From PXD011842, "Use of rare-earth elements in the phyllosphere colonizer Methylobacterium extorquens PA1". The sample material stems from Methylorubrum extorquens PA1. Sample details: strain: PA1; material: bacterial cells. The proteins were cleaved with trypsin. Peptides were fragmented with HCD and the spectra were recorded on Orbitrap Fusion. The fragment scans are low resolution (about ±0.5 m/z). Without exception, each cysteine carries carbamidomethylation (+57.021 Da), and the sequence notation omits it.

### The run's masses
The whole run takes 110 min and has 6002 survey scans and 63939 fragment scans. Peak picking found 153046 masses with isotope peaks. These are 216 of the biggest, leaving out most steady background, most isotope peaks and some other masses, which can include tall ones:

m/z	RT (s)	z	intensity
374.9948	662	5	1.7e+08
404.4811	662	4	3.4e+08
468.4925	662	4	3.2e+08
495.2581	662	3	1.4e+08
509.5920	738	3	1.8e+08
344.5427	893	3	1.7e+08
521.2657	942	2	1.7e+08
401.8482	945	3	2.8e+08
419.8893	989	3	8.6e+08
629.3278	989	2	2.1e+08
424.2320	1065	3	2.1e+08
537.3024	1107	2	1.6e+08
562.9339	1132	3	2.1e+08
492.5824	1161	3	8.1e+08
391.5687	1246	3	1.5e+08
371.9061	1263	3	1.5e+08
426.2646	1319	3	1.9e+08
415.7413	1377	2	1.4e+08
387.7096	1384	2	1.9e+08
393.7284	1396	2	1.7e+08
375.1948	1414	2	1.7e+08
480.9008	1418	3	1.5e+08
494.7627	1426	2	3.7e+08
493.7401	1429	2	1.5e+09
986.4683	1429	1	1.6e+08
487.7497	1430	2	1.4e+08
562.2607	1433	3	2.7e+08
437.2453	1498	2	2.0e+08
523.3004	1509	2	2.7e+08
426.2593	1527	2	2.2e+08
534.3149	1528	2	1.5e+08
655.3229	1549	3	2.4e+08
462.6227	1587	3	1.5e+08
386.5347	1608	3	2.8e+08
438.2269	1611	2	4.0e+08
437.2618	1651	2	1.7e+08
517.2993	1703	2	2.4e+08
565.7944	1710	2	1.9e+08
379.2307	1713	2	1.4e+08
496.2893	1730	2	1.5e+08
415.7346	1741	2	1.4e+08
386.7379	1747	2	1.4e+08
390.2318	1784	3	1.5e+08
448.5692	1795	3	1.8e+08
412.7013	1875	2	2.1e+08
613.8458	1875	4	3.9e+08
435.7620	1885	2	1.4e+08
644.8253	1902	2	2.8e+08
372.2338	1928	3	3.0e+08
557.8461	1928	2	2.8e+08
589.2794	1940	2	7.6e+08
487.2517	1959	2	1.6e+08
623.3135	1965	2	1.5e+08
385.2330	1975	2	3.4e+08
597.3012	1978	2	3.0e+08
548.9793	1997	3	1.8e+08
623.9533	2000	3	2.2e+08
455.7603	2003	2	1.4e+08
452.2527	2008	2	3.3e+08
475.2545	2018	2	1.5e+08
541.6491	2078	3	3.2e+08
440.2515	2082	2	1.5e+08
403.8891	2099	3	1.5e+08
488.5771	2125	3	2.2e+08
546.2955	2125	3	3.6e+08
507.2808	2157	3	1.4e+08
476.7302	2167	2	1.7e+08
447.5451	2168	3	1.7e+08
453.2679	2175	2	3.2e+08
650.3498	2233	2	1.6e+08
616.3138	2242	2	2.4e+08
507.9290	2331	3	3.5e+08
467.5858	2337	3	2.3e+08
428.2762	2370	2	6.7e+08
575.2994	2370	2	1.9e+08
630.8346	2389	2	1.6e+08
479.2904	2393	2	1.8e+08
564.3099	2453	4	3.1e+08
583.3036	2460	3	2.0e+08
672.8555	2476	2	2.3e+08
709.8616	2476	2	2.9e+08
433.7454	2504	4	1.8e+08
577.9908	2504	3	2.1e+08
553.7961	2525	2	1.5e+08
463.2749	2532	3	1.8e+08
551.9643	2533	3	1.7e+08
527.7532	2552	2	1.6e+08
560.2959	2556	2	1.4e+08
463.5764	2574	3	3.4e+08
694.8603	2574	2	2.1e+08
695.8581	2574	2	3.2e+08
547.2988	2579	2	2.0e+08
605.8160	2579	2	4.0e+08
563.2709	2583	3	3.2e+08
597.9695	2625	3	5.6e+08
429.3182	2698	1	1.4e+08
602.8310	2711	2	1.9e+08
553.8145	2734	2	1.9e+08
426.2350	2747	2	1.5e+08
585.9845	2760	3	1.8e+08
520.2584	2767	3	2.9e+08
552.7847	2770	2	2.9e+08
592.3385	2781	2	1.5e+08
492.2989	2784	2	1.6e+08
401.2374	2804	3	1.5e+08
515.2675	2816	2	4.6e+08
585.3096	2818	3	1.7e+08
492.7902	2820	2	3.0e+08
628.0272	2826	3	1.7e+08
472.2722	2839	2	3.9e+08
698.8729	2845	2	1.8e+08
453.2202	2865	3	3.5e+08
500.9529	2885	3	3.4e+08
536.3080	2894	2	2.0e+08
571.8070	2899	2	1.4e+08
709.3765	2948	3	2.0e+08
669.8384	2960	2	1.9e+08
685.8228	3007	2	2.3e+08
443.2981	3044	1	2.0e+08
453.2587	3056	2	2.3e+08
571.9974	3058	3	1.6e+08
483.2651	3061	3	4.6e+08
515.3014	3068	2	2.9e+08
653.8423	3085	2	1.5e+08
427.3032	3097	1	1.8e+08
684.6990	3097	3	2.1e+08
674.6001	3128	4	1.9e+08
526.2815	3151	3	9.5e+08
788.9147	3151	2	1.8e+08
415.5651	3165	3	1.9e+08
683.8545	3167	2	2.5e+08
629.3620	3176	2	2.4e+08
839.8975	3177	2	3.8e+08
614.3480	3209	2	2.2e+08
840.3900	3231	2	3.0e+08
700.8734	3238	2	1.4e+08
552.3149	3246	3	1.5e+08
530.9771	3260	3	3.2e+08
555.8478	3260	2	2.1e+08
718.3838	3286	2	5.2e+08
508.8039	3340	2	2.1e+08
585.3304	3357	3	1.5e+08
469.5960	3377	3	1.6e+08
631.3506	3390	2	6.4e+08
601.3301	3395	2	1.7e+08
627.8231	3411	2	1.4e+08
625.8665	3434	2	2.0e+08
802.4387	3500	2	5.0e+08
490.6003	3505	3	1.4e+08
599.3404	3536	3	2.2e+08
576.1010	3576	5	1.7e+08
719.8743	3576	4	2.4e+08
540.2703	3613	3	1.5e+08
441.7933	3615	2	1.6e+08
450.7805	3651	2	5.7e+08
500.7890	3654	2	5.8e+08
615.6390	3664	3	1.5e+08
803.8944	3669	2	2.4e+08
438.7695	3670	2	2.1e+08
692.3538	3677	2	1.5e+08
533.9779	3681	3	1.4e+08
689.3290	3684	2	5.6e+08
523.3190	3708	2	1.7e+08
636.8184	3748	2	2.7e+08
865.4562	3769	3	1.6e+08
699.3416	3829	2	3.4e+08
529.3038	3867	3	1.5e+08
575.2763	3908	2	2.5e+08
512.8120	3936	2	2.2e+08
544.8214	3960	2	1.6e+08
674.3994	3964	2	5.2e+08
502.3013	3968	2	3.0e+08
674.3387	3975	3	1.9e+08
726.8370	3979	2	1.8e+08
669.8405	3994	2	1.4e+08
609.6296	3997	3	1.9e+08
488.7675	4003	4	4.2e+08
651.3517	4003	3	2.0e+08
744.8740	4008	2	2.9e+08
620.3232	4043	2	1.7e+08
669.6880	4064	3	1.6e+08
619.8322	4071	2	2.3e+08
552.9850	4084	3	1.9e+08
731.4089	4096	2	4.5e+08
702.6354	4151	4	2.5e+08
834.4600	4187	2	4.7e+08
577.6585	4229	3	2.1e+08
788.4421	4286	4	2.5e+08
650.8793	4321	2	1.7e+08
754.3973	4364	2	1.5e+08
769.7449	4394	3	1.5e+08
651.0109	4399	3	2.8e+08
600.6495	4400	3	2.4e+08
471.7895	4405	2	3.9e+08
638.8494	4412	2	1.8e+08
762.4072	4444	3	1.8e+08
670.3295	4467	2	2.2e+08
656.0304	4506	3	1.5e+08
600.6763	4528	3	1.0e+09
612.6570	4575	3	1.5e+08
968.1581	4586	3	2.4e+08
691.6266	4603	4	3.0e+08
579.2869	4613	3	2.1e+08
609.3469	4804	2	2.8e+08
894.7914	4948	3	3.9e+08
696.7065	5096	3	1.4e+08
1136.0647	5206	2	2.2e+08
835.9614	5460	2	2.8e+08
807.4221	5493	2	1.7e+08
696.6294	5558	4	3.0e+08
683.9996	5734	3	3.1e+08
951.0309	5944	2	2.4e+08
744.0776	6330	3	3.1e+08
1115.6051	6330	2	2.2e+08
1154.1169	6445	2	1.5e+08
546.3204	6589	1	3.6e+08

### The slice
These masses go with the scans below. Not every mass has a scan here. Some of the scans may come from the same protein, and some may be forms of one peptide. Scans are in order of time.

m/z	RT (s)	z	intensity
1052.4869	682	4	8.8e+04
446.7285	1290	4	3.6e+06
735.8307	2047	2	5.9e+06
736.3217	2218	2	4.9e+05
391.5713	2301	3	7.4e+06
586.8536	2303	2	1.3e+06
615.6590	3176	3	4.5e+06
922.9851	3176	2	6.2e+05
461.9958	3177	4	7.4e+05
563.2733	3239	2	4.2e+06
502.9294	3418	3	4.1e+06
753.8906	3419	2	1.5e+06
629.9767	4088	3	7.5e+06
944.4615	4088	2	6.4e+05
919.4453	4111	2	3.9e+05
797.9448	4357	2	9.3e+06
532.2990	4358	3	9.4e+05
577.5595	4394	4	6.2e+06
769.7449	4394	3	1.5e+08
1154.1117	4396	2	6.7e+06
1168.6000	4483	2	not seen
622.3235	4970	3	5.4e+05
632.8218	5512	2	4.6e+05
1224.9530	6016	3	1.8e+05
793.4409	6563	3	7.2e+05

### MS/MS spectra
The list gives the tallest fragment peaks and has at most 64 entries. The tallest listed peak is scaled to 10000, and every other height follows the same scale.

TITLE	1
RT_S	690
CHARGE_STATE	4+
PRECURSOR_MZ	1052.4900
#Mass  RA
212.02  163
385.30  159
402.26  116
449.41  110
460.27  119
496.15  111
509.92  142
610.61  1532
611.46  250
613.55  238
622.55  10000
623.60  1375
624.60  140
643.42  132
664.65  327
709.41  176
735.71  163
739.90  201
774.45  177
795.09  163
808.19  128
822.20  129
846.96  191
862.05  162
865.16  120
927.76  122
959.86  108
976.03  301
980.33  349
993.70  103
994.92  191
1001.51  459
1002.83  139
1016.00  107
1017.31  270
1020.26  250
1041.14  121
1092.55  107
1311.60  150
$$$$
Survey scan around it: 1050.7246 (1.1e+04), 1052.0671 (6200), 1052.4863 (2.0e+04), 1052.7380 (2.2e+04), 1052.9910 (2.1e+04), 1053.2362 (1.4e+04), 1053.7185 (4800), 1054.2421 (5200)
Candidate sequences: not identified

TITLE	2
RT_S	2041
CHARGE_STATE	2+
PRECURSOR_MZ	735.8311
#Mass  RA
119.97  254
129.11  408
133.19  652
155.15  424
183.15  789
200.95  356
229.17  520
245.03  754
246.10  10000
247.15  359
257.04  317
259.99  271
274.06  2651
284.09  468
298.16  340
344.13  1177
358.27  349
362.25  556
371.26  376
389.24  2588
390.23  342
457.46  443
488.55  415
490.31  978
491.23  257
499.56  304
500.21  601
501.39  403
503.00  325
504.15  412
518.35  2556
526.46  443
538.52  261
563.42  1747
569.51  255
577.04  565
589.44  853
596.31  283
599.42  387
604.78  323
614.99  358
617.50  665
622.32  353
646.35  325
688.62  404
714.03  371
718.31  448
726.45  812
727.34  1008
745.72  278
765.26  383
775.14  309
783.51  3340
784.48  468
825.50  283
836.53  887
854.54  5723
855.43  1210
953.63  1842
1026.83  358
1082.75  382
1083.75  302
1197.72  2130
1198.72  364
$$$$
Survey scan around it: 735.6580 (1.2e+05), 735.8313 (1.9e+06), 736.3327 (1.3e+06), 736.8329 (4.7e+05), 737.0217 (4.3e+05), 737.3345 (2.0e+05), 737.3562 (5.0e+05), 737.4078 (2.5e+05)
Candidate sequences:
1) CIDEVAGYSNSQK: 99%
Annotation: [(362.25, "y3"), (563.42, "y5"), (726.45, "y6"), (783.51, "y7"), (854.54, "y8"), (953.63, "y9"), (1082.75, "y10"), (1197.72, "y11"), (274.06, "b2"), (389.24, "b3"), (518.35, "b4"), (617.50, "b5"), (836.53, "y8-H2O"), (371.26, "b3-H2O"), (500.21, "b4-H2O"), (133.19, "a1"), (246.10, "a2"), (490.31, "a4"), (589.44, "a5"), (390.23, "b3 iso1"), (784.48, "y7 iso1"), (855.43, "y8 iso1"), (1083.75, "y10 iso1"), (1198.72, "y11 iso1")]

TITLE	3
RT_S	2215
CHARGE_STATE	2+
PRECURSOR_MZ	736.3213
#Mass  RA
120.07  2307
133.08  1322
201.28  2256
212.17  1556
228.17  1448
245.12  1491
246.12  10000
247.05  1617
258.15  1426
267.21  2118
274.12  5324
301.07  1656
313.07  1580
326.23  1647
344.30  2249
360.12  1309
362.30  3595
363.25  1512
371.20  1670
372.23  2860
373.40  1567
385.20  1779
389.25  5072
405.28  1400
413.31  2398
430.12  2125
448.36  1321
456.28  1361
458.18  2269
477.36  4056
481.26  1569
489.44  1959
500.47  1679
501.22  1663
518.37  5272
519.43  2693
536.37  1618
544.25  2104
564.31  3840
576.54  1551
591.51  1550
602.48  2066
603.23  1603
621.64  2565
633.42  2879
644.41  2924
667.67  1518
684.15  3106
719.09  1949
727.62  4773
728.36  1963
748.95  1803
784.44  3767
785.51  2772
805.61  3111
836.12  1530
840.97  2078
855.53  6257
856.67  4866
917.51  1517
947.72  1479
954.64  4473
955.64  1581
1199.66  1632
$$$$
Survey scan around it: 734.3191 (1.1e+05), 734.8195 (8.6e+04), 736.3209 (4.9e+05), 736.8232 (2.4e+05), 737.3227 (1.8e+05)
Against scan 2, this peptide measures about 0.98 Da heavier. The peaks in common include scan 2's b2, b3, b4 and y3.
Candidate sequences:
1) CIDEVAGYSN[Deamidated]SQK: 75%
2) CIDEVAGYSNSQ[Deamidated]K: 20%
These differ only in where the modification sits.
Annotation, assuming the first: [(362.30, "y3"), (477.36, "y4"), (564.31, "y5"), (784.44, "y7"), (855.53, "y8"), (954.64, "y9"), (274.12, "b2"), (389.25, "b3"), (518.37, "b4"), (344.30, "y3-H2O"), (371.20, "b3-H2O"), (133.08, "a1"), (246.12, "a2"), (727.62, "prec-H2O++"), (955.64, "y9 iso1")]

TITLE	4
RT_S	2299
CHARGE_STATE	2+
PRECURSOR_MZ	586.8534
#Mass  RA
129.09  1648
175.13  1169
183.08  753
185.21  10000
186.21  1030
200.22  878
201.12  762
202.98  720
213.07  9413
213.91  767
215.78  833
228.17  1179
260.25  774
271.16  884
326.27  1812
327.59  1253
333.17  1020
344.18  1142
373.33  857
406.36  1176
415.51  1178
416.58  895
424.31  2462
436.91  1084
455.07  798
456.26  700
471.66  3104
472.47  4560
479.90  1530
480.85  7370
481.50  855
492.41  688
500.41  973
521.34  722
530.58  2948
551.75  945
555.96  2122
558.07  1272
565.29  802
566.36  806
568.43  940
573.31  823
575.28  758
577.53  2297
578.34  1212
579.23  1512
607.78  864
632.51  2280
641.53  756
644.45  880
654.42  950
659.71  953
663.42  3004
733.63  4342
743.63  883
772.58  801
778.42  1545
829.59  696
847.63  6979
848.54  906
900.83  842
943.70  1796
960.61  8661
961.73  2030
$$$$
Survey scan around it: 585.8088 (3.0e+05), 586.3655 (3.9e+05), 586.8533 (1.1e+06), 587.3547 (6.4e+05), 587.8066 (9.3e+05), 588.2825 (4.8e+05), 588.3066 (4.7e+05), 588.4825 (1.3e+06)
Candidate sequences:
1) LVINTTDLKR: 99%
Annotation: [(175.13, "y1"), (632.51, "y5"), (733.63, "y6"), (847.63, "y7"), (424.31, "y7++"), (960.61, "y8"), (480.85, "y8++"), (530.58, "y9++"), (213.07, "b2"), (326.27, "b3"), (829.59, "y7-H2O"), (521.34, "y9-H2O++"), (185.21, "a2"), (848.54, "y7 iso1"), (961.73, "y8 iso1")]

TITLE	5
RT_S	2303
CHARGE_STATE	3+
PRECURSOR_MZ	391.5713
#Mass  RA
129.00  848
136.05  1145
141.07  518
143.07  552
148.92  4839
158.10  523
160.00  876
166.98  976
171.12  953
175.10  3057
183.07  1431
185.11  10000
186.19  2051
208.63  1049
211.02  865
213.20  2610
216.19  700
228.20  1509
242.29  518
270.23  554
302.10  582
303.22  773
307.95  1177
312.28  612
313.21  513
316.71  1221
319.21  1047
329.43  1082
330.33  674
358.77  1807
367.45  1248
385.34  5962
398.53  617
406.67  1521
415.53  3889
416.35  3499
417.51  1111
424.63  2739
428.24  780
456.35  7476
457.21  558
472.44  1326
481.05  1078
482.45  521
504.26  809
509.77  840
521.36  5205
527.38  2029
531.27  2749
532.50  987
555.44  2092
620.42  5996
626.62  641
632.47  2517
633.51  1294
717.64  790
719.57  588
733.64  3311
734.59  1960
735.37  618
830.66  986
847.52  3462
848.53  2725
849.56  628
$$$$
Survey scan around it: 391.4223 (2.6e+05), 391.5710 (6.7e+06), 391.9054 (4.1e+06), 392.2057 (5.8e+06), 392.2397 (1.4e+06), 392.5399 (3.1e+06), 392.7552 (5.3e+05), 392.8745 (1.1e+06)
Same neutral mass as scan 4, at another charge and at about the same time. The peaks in common include scan 4's b2, y1, y5, y6, y7, y7++ and y8++.
Candidate sequences:
1) LVINTTDLKR: 99%
Annotation: [(175.10, "y1"), (303.22, "y2"), (531.27, "y4"), (632.47, "y5"), (316.71, "y5++"), (733.64, "y6"), (367.45, "y6++"), (847.52, "y7"), (424.63, "y7++"), (481.05, "y8++"), (213.20, "b2"), (158.10, "y1-NH3"), (185.11, "a2"), (633.51, "y5 iso1"), (734.59, "y6 iso1")]

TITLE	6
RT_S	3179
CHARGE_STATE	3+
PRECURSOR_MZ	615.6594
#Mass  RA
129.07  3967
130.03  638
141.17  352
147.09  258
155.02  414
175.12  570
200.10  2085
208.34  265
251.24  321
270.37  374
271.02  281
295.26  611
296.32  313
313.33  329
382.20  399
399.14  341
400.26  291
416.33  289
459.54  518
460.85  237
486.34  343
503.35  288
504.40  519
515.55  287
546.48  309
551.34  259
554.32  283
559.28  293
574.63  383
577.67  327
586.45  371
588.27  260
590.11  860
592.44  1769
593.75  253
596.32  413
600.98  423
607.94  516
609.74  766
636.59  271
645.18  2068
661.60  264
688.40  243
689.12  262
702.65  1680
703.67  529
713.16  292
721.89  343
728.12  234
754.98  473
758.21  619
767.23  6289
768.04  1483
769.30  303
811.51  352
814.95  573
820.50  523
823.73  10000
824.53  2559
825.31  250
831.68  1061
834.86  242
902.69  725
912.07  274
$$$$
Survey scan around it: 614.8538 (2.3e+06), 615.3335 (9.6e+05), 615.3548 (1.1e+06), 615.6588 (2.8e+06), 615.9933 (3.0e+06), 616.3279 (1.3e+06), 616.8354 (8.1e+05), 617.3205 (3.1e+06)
Candidate sequences:
1) AKIEDAVRECVASQLR: 99%
Annotation: [(175.12, "y1"), (416.33, "y3"), (503.35, "y4"), (645.18, "y11++"), (702.65, "y12++"), (767.23, "y13++"), (823.73, "y14++"), (592.44, "y15+++"), (200.10, "b2"), (313.33, "b3")]

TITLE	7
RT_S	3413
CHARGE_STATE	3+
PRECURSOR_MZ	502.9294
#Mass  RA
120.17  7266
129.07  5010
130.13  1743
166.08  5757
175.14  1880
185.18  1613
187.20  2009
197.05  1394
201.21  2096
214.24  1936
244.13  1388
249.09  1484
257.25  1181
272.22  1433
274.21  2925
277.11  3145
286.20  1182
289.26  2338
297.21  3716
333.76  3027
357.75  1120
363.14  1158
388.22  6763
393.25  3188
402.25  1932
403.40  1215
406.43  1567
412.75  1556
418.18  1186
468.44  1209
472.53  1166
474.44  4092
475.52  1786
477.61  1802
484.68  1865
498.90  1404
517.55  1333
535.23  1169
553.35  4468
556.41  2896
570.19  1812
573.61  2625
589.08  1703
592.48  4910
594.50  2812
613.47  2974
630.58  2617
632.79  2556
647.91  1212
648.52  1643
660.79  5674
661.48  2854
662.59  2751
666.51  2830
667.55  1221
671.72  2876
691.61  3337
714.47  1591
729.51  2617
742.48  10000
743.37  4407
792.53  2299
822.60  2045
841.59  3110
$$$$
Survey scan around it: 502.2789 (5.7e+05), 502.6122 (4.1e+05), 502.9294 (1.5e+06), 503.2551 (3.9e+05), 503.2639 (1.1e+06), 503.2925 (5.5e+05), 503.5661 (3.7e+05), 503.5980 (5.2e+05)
Candidate sequences:
1) ERNVGGEVLCKVF: 99%
Annotation: [(166.08, "y1"), (393.25, "y3"), (553.35, "y4"), (666.51, "y5"), (333.76, "y5++"), (286.20, "b2"), (556.41, "b5"), (613.47, "b6"), (742.48, "b7"), (841.59, "b8"), (671.72, "b12++"), (120.17, "imm F"), (667.55, "y5 iso1"), (743.37, "b7 iso1")]

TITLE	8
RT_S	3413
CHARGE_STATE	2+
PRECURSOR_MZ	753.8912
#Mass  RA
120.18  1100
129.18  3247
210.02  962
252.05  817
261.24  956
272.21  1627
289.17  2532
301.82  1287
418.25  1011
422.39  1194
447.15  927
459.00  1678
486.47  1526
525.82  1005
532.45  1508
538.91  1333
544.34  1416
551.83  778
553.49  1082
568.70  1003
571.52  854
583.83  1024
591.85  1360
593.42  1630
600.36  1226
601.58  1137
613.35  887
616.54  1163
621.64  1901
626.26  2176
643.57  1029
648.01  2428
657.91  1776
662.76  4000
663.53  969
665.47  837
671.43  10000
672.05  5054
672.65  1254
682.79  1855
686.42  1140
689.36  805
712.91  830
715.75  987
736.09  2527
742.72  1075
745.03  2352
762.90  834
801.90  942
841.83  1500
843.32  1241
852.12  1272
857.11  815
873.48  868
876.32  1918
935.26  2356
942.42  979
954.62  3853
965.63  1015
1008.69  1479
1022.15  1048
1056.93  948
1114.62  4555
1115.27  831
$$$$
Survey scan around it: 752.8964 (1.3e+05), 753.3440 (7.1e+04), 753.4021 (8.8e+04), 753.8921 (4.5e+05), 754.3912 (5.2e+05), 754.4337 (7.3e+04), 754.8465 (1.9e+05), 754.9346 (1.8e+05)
Same neutral mass as scan 7, in a different charge state and at about the same time. Shared peaks include that scan's b6, b12++ and y4.
Candidate sequences:
1) ERNVGGEVLCKVF: 95%
Annotation: [(553.49, "y4"), (1008.69, "y9"), (613.35, "b6"), (954.62, "b9"), (1114.62, "b10"), (671.43, "b12++"), (745.03, "prec-H2O++"), (120.18, "imm F")]

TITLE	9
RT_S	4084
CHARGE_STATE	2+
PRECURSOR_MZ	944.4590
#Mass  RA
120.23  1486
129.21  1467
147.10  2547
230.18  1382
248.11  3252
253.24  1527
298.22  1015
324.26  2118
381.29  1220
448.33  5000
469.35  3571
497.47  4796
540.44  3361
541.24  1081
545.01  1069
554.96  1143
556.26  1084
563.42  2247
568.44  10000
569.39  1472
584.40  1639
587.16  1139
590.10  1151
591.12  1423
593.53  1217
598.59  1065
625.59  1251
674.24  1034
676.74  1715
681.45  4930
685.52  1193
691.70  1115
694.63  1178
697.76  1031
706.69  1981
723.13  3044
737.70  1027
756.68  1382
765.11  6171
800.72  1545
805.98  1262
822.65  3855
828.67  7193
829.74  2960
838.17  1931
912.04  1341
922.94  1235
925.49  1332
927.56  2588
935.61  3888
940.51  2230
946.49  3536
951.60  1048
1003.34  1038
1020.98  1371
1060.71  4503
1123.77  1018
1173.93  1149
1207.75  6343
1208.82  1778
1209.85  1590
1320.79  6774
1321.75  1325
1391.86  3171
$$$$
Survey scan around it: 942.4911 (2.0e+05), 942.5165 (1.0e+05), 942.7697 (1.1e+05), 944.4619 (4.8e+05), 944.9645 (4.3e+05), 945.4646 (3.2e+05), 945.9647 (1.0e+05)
Candidate sequences:
1) MIDHALFDPATIDAETK: 99%
Annotation: [(147.10, "y1"), (248.11, "y2"), (448.33, "y4"), (563.42, "y5"), (676.74, "y6"), (1060.71, "y10"), (1207.75, "y11"), (1320.79, "y12"), (1391.86, "y13"), (765.11, "y14++"), (822.65, "y15++"), (497.47, "b4"), (568.44, "b5"), (681.45, "b6"), (828.67, "b7"), (129.21, "y1-H2O"), (927.56, "y9-H2O"), (925.49, "b8-H2O"), (469.35, "a4"), (540.44, "a5"), (935.61, "prec-H2O++"), (120.23, "imm F"), (569.39, "b5 iso1"), (829.74, "b7 iso1"), (1208.82, "y11 iso1"), (1321.75, "y12 iso1")]

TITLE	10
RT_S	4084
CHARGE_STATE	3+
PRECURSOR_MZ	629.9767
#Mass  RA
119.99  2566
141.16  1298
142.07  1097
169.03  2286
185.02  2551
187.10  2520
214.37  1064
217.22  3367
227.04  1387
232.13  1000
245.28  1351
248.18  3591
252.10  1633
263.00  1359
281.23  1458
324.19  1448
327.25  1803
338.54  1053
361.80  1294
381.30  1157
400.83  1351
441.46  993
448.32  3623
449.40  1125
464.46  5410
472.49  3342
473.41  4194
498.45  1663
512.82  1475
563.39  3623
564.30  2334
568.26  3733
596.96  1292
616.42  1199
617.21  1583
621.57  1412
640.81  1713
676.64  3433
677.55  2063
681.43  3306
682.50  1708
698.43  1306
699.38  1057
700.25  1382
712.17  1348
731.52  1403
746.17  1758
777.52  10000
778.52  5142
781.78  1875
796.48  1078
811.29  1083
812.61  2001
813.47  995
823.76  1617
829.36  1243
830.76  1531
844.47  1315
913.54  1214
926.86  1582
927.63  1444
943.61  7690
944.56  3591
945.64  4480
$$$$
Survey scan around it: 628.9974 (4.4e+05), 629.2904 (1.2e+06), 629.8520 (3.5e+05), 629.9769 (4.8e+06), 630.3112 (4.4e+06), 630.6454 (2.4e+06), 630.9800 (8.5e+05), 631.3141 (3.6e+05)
The same neutral mass as scan 9, in a different charge state and at about the same time. Shared peaks include scan 9's b5, b6, y2, y4, y5 and y6.
Candidate sequences:
1) MIDHALFDPATIDAETK: 99%
Annotation: [(248.18, "y2"), (448.32, "y4"), (563.39, "y5"), (676.64, "y6"), (777.52, "y7"), (945.64, "y9"), (473.41, "y9++"), (245.28, "b2"), (568.26, "b5"), (681.43, "b6"), (943.61, "b8"), (472.49, "b8++"), (217.22, "a2"), (449.40, "y4 iso1"), (682.50, "b6 iso1"), (778.52, "y7 iso1"), (944.56, "b8 iso1")]

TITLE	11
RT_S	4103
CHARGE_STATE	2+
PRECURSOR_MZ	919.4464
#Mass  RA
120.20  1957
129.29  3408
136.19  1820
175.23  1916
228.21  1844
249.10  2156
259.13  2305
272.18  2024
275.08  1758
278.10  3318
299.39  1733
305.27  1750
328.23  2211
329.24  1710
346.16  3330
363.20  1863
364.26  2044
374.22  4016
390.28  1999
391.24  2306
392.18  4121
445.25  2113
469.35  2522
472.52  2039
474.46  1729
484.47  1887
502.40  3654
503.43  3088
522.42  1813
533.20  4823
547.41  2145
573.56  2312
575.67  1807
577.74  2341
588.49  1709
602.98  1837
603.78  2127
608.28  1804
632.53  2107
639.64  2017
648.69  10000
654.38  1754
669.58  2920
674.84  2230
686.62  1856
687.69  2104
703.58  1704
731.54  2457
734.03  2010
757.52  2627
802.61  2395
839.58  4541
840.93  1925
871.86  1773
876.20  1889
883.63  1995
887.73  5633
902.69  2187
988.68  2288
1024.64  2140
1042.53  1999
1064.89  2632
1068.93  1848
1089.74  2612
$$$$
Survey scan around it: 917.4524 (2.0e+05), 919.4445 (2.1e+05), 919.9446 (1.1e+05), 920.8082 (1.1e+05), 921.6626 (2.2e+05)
Candidate sequences:
1) EFDVNSGTGEAVVDLSAK: 99%
Annotation: [(305.27, "y3"), (533.20, "y5"), (632.53, "y6"), (731.54, "y7"), (802.61, "y8"), (988.68, "y10"), (1089.74, "y11"), (392.18, "b3"), (129.29, "y1-H2O"), (259.13, "b2-H2O"), (374.22, "b3-H2O"), (364.26, "a3"), (120.20, "imm F")]

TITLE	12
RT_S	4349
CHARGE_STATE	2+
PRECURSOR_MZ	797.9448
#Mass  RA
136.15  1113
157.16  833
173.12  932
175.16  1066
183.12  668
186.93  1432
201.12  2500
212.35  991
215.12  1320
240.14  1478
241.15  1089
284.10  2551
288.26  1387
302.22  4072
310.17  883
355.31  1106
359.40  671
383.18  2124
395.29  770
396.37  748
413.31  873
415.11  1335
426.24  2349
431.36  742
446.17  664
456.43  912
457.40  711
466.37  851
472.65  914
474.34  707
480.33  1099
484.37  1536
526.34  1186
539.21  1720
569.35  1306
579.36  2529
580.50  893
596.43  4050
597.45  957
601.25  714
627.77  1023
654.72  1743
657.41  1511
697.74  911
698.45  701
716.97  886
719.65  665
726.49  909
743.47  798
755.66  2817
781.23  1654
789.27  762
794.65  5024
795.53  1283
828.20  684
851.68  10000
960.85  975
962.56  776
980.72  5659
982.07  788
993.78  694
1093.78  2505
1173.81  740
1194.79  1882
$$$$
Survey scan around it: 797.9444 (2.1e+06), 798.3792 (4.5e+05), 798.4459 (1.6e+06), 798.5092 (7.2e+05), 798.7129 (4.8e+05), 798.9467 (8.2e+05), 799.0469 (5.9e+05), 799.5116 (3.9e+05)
Candidate sequences:
1) AETVTIEGPAGPLALR: 99%
Annotation: [(175.16, "y1"), (288.26, "y2"), (359.40, "y3"), (472.65, "y4"), (569.35, "y5"), (794.65, "y8"), (851.68, "y9"), (980.72, "y10"), (1093.78, "y11"), (1194.79, "y12"), (201.12, "b2"), (302.22, "b3"), (157.16, "y1-H2O"), (962.56, "y10-H2O"), (183.12, "b2-H2O"), (284.10, "b3-H2O"), (383.18, "b4-H2O"), (484.37, "b5-H2O"), (726.49, "b7-H2O"), (173.12, "a2"), (474.34, "a5"), (789.27, "prec-H2O++"), (795.53, "y8 iso1")]

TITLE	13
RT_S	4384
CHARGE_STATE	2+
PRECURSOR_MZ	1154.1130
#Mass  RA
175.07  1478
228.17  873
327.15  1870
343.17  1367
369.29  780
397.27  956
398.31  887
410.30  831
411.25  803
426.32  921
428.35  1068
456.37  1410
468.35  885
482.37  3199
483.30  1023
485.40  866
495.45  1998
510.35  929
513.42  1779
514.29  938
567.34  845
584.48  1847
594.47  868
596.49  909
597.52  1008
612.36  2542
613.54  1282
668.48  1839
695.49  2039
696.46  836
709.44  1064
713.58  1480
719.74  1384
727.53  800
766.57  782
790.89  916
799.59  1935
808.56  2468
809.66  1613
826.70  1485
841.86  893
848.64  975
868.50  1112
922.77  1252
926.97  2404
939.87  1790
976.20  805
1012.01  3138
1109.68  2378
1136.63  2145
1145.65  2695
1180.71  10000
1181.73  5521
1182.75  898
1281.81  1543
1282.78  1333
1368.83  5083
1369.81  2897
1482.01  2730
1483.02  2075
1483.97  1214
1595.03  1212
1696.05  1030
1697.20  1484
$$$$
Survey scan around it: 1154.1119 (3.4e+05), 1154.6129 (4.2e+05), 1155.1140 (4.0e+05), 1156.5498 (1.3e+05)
Candidate sequences:
1) VADGLGVTIISTPQGVMADHVAR: 99%
Annotation: [(482.37, "y4"), (597.52, "y5"), (668.48, "y6"), (799.59, "y7"), (1180.71, "y11"), (1281.81, "y12"), (1368.83, "y13"), (1482.01, "y14"), (1595.03, "y15"), (1696.05, "y16"), (848.64, "y16++"), (1012.01, "y20++"), (343.17, "b4"), (456.37, "b5"), (513.42, "b6"), (612.36, "b7"), (713.58, "b8"), (826.70, "b9"), (495.45, "b6-H2O"), (594.47, "b7-H2O"), (695.49, "b8-H2O"), (808.56, "b9-H2O"), (1109.68, "b12-H2O"), (428.35, "a5"), (485.40, "a6"), (584.48, "a7"), (483.30, "y4 iso1"), (613.54, "b7 iso1"), (696.46, "b8-H2O iso1"), (809.66, "b9-H2O iso1"), (1181.73, "y11 iso1"), (1282.78, "y12 iso1"), (1369.81, "y13 iso1"), (1483.02, "y14 iso1")]

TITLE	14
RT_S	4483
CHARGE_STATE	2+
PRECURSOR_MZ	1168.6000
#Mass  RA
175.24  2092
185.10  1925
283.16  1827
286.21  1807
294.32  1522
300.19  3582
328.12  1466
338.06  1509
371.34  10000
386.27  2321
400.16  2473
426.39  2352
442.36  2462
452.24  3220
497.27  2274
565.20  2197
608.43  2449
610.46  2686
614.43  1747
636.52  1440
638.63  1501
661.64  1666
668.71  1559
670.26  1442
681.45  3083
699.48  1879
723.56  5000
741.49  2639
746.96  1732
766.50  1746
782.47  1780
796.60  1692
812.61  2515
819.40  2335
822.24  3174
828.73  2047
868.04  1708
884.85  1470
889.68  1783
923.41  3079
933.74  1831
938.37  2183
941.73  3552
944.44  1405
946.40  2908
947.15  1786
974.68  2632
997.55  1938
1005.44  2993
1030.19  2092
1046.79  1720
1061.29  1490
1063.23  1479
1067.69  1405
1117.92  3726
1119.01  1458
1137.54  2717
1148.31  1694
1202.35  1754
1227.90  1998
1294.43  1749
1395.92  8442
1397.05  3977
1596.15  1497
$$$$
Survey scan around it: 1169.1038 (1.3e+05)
Candidate sequences:
1) LADLGGTLAEPAPATQDCLAPVR: 90%
Annotation: [(175.24, "y1"), (371.34, "y3"), (442.36, "y4"), (1227.90, "y11"), (614.43, "y11++"), (1395.92, "y13"), (185.10, "b2"), (300.19, "b3"), (741.49, "b8"), (812.61, "b9"), (941.73, "b10"), (452.24, "b5-H2O"), (610.46, "b7-H2O"), (723.56, "b8-H2O"), (923.41, "b10-H2O"), (1397.05, "y13 iso1")]

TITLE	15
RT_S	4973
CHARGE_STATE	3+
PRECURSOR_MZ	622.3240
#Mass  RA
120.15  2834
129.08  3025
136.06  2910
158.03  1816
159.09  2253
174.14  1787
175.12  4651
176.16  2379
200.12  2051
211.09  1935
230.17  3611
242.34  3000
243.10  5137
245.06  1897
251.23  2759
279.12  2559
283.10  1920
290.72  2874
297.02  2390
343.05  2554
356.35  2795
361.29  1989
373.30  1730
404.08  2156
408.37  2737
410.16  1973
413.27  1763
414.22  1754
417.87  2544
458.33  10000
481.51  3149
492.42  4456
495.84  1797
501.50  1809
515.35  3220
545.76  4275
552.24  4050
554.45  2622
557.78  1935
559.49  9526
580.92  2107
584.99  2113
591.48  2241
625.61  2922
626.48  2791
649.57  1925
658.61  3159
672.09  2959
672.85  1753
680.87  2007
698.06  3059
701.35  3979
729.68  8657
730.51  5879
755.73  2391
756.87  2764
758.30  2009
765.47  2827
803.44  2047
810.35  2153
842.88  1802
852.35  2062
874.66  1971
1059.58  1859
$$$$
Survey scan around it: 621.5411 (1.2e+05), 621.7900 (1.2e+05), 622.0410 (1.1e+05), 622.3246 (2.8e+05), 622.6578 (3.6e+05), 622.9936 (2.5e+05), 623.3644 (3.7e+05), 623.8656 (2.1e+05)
Candidate sequences:
1) GANLNAGFYDLGLTPSVR: 99%
Annotation: [(175.12, "y1"), (361.29, "y3"), (458.33, "y4"), (559.49, "y5"), (729.68, "y7"), (755.73, "y14++"), (129.08, "b2"), (243.10, "b3"), (356.35, "b4"), (158.03, "y1-NH3"), (120.15, "imm F"), (136.06, "imm Y")]

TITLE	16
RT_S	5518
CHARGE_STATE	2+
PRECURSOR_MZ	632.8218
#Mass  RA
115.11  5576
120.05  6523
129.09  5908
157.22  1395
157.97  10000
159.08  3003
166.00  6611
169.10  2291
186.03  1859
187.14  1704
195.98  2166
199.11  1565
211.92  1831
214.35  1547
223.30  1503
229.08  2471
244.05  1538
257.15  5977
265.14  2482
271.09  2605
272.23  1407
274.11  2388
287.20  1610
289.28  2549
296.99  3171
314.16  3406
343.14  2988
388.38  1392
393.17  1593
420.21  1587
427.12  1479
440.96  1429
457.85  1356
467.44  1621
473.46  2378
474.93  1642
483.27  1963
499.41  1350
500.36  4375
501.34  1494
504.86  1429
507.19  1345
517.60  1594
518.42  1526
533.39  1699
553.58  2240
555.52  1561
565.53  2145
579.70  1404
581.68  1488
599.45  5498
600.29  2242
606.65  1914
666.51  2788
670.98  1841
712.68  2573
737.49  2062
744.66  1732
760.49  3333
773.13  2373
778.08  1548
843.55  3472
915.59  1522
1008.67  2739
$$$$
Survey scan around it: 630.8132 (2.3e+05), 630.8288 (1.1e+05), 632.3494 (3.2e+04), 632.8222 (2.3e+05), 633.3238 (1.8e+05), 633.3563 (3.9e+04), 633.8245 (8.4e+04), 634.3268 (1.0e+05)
Relative to scan 7, this peptide measures about 242.14 Da lighter. The peaks in common include scan 7's y1, y3 and y5. Moved by the same mass: that scan's b5 to 314.16 (b3 here), b7 to 500.36 (b5 here), b8 to 599.45 (b6 here).
Candidate sequences:
1) [Carbamyl]-NVGGEVLCKVF: 90%
Annotation: [(166.00, "y1"), (265.14, "y2"), (393.17, "y3"), (666.51, "y5"), (1008.67, "y9"), (504.86, "y9++"), (157.97, "b1"), (257.15, "b2"), (314.16, "b3"), (500.36, "b5"), (599.45, "b6"), (483.27, "b5-NH3"), (229.08, "a2"), (120.05, "imm F"), (501.34, "b5 iso1"), (600.29, "b6 iso1")]

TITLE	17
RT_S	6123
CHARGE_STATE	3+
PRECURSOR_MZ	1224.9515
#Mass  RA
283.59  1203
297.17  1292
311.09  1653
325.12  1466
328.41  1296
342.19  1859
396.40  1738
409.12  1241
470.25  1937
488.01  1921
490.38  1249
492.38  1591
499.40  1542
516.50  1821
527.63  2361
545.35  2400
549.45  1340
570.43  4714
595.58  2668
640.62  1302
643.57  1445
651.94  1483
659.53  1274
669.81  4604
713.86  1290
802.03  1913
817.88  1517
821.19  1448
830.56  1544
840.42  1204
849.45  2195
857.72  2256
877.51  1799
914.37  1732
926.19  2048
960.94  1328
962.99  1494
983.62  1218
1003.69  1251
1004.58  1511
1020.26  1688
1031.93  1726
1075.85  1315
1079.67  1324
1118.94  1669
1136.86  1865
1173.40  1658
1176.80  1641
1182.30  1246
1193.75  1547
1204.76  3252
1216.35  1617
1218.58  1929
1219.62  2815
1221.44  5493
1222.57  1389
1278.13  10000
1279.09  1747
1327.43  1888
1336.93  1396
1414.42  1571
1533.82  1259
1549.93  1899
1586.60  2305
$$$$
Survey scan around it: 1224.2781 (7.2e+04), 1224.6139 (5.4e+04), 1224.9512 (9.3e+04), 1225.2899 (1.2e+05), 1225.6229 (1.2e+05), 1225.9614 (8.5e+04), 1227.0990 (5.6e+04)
Candidate sequences: no peptide assigned

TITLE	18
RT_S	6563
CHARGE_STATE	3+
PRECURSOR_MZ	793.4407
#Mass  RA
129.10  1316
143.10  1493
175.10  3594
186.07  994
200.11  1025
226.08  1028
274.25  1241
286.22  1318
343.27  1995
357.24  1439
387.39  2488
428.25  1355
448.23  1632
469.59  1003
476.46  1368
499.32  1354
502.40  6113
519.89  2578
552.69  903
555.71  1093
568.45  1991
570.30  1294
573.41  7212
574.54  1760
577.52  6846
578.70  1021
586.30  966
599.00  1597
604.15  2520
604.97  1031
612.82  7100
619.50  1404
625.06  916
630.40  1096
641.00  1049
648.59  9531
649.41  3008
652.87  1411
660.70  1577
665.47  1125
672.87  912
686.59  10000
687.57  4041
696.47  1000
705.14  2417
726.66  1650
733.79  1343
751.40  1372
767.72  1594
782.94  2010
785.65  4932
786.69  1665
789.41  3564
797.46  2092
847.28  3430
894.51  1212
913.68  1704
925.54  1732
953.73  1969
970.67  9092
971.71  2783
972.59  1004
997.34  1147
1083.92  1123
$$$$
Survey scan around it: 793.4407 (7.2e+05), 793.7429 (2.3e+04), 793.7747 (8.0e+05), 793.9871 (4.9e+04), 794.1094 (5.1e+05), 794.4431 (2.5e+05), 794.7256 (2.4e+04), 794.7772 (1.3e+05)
Candidate sequences:
1) KVDPQSAAAGLDAALGQVLADLVR: 99%
Annotation: [(175.10, "y1"), (274.25, "y2"), (387.39, "y3"), (502.40, "y4"), (573.41, "y5"), (686.59, "y6"), (785.65, "y7"), (913.68, "y8"), (970.67, "y9"), (343.27, "b3"), (568.45, "b5"), (925.54, "b10"), (519.89, "b11++"), (577.52, "b12++"), (612.82, "b13++"), (648.59, "b14++"), (705.14, "b15++"), (733.79, "b16++"), (847.28, "b18++"), (797.46, "b8 or b17++"), (574.54, "y5 iso1"), (687.57, "y6 iso1"), (786.69, "y7 iso1"), (971.71, "y9 iso1")]

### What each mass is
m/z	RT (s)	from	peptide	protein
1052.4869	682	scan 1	not assigned	-
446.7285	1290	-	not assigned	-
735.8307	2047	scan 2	CIDEVAGYSNSQK	Uncharacterized protein (A0A1S1P7S9)
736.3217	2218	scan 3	CIDEVAGYSN[Deamidated]SQK (site uncertain)	Uncharacterized protein (A0A1S1P7S9)
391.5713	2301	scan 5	LVINTTDLKR	Alpha/beta hydrolase (A0A1S1P948)
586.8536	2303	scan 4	LVINTTDLKR	Alpha/beta hydrolase (A0A1S1P948)
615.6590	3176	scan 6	AKIEDAVRECVASQLR	Uncharacterized protein (A0A1S1P7S9)
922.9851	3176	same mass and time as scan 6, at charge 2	AKIEDAVRECVASQLR	Uncharacterized protein (A0A1S1P7S9)
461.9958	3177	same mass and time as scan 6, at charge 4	AKIEDAVRECVASQLR	Uncharacterized protein (A0A1S1P7S9)
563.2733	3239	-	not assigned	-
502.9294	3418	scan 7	ERNVGGEVLCKVF	rpsH
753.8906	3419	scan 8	ERNVGGEVLCKVF	rpsH
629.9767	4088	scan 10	MIDHALFDPATIDAETK	Alpha/beta hydrolase (A0A1S1P948)
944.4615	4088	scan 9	MIDHALFDPATIDAETK	Alpha/beta hydrolase (A0A1S1P948)
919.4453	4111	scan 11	EFDVNSGTGEAVVDLSAK	uncharacterized ABC-transporter auxiliary component (A0A2N9AX56)
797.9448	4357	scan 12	AETVTIEGPAGPLALR	Alpha/beta hydrolase (A0A1S1P948)
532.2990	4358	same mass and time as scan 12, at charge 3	AETVTIEGPAGPLALR	Alpha/beta hydrolase (A0A1S1P948)
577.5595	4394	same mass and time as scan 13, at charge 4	VADGLGVTIISTPQGVMADHVAR	rpsH
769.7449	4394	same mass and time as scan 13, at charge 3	VADGLGVTIISTPQGVMADHVAR	rpsH
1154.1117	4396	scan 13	VADGLGVTIISTPQGVMADHVAR	rpsH
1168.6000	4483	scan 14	LADLGGTLAEPAPATQDCLAPVR	Bifunctional acetate--CoA ligase family protein/GNAT family N-acetyltransferase (A0AAX3WEL0)
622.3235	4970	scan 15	GANLNAGFYDLGLTPSVR	Alpha/beta hydrolase (A0A1S1P948)
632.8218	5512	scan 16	[Carbamyl]-NVGGEVLCKVF	rpsH
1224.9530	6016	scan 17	not assigned	-
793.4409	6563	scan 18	KVDPQSAAAGLDAALGQVLADLVR	uncharacterized ABC-transporter auxiliary component (A0A2N9AX56)

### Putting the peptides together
- Scans 2, 3 and 6: 2 peptides of Uncharacterized protein (BK022_07780, A0A1S1P7S9, Methylorubrum extorquens). These scans cover residues 64-92 of its 101 residues.
- Scans 4, 5, 9, 10, 12 and 15: 4 peptides of Alpha/beta hydrolase (BK022_03185, A0A1S1P948, Methylorubrum extorquens). These scans cover residues 1-17, 61-76, 190-207 and 214-223 of its 316 residues.
- Scans 7, 8, 13 and 16: 3 peptides of Small ribosomal subunit protein uS8 (rpsH, A0A1S1PAI5, Methylorubrum extorquens). These scans cover residues 96-131 of its 131 residues.
- Scans 11 and 18: 2 peptides of uncharacterized ABC-transporter auxiliary component (TK0001_5317, A0A2N9AX56, Methylorubrum extorquens). These scans cover residues 159-176 and 199-222 of its 228 residues.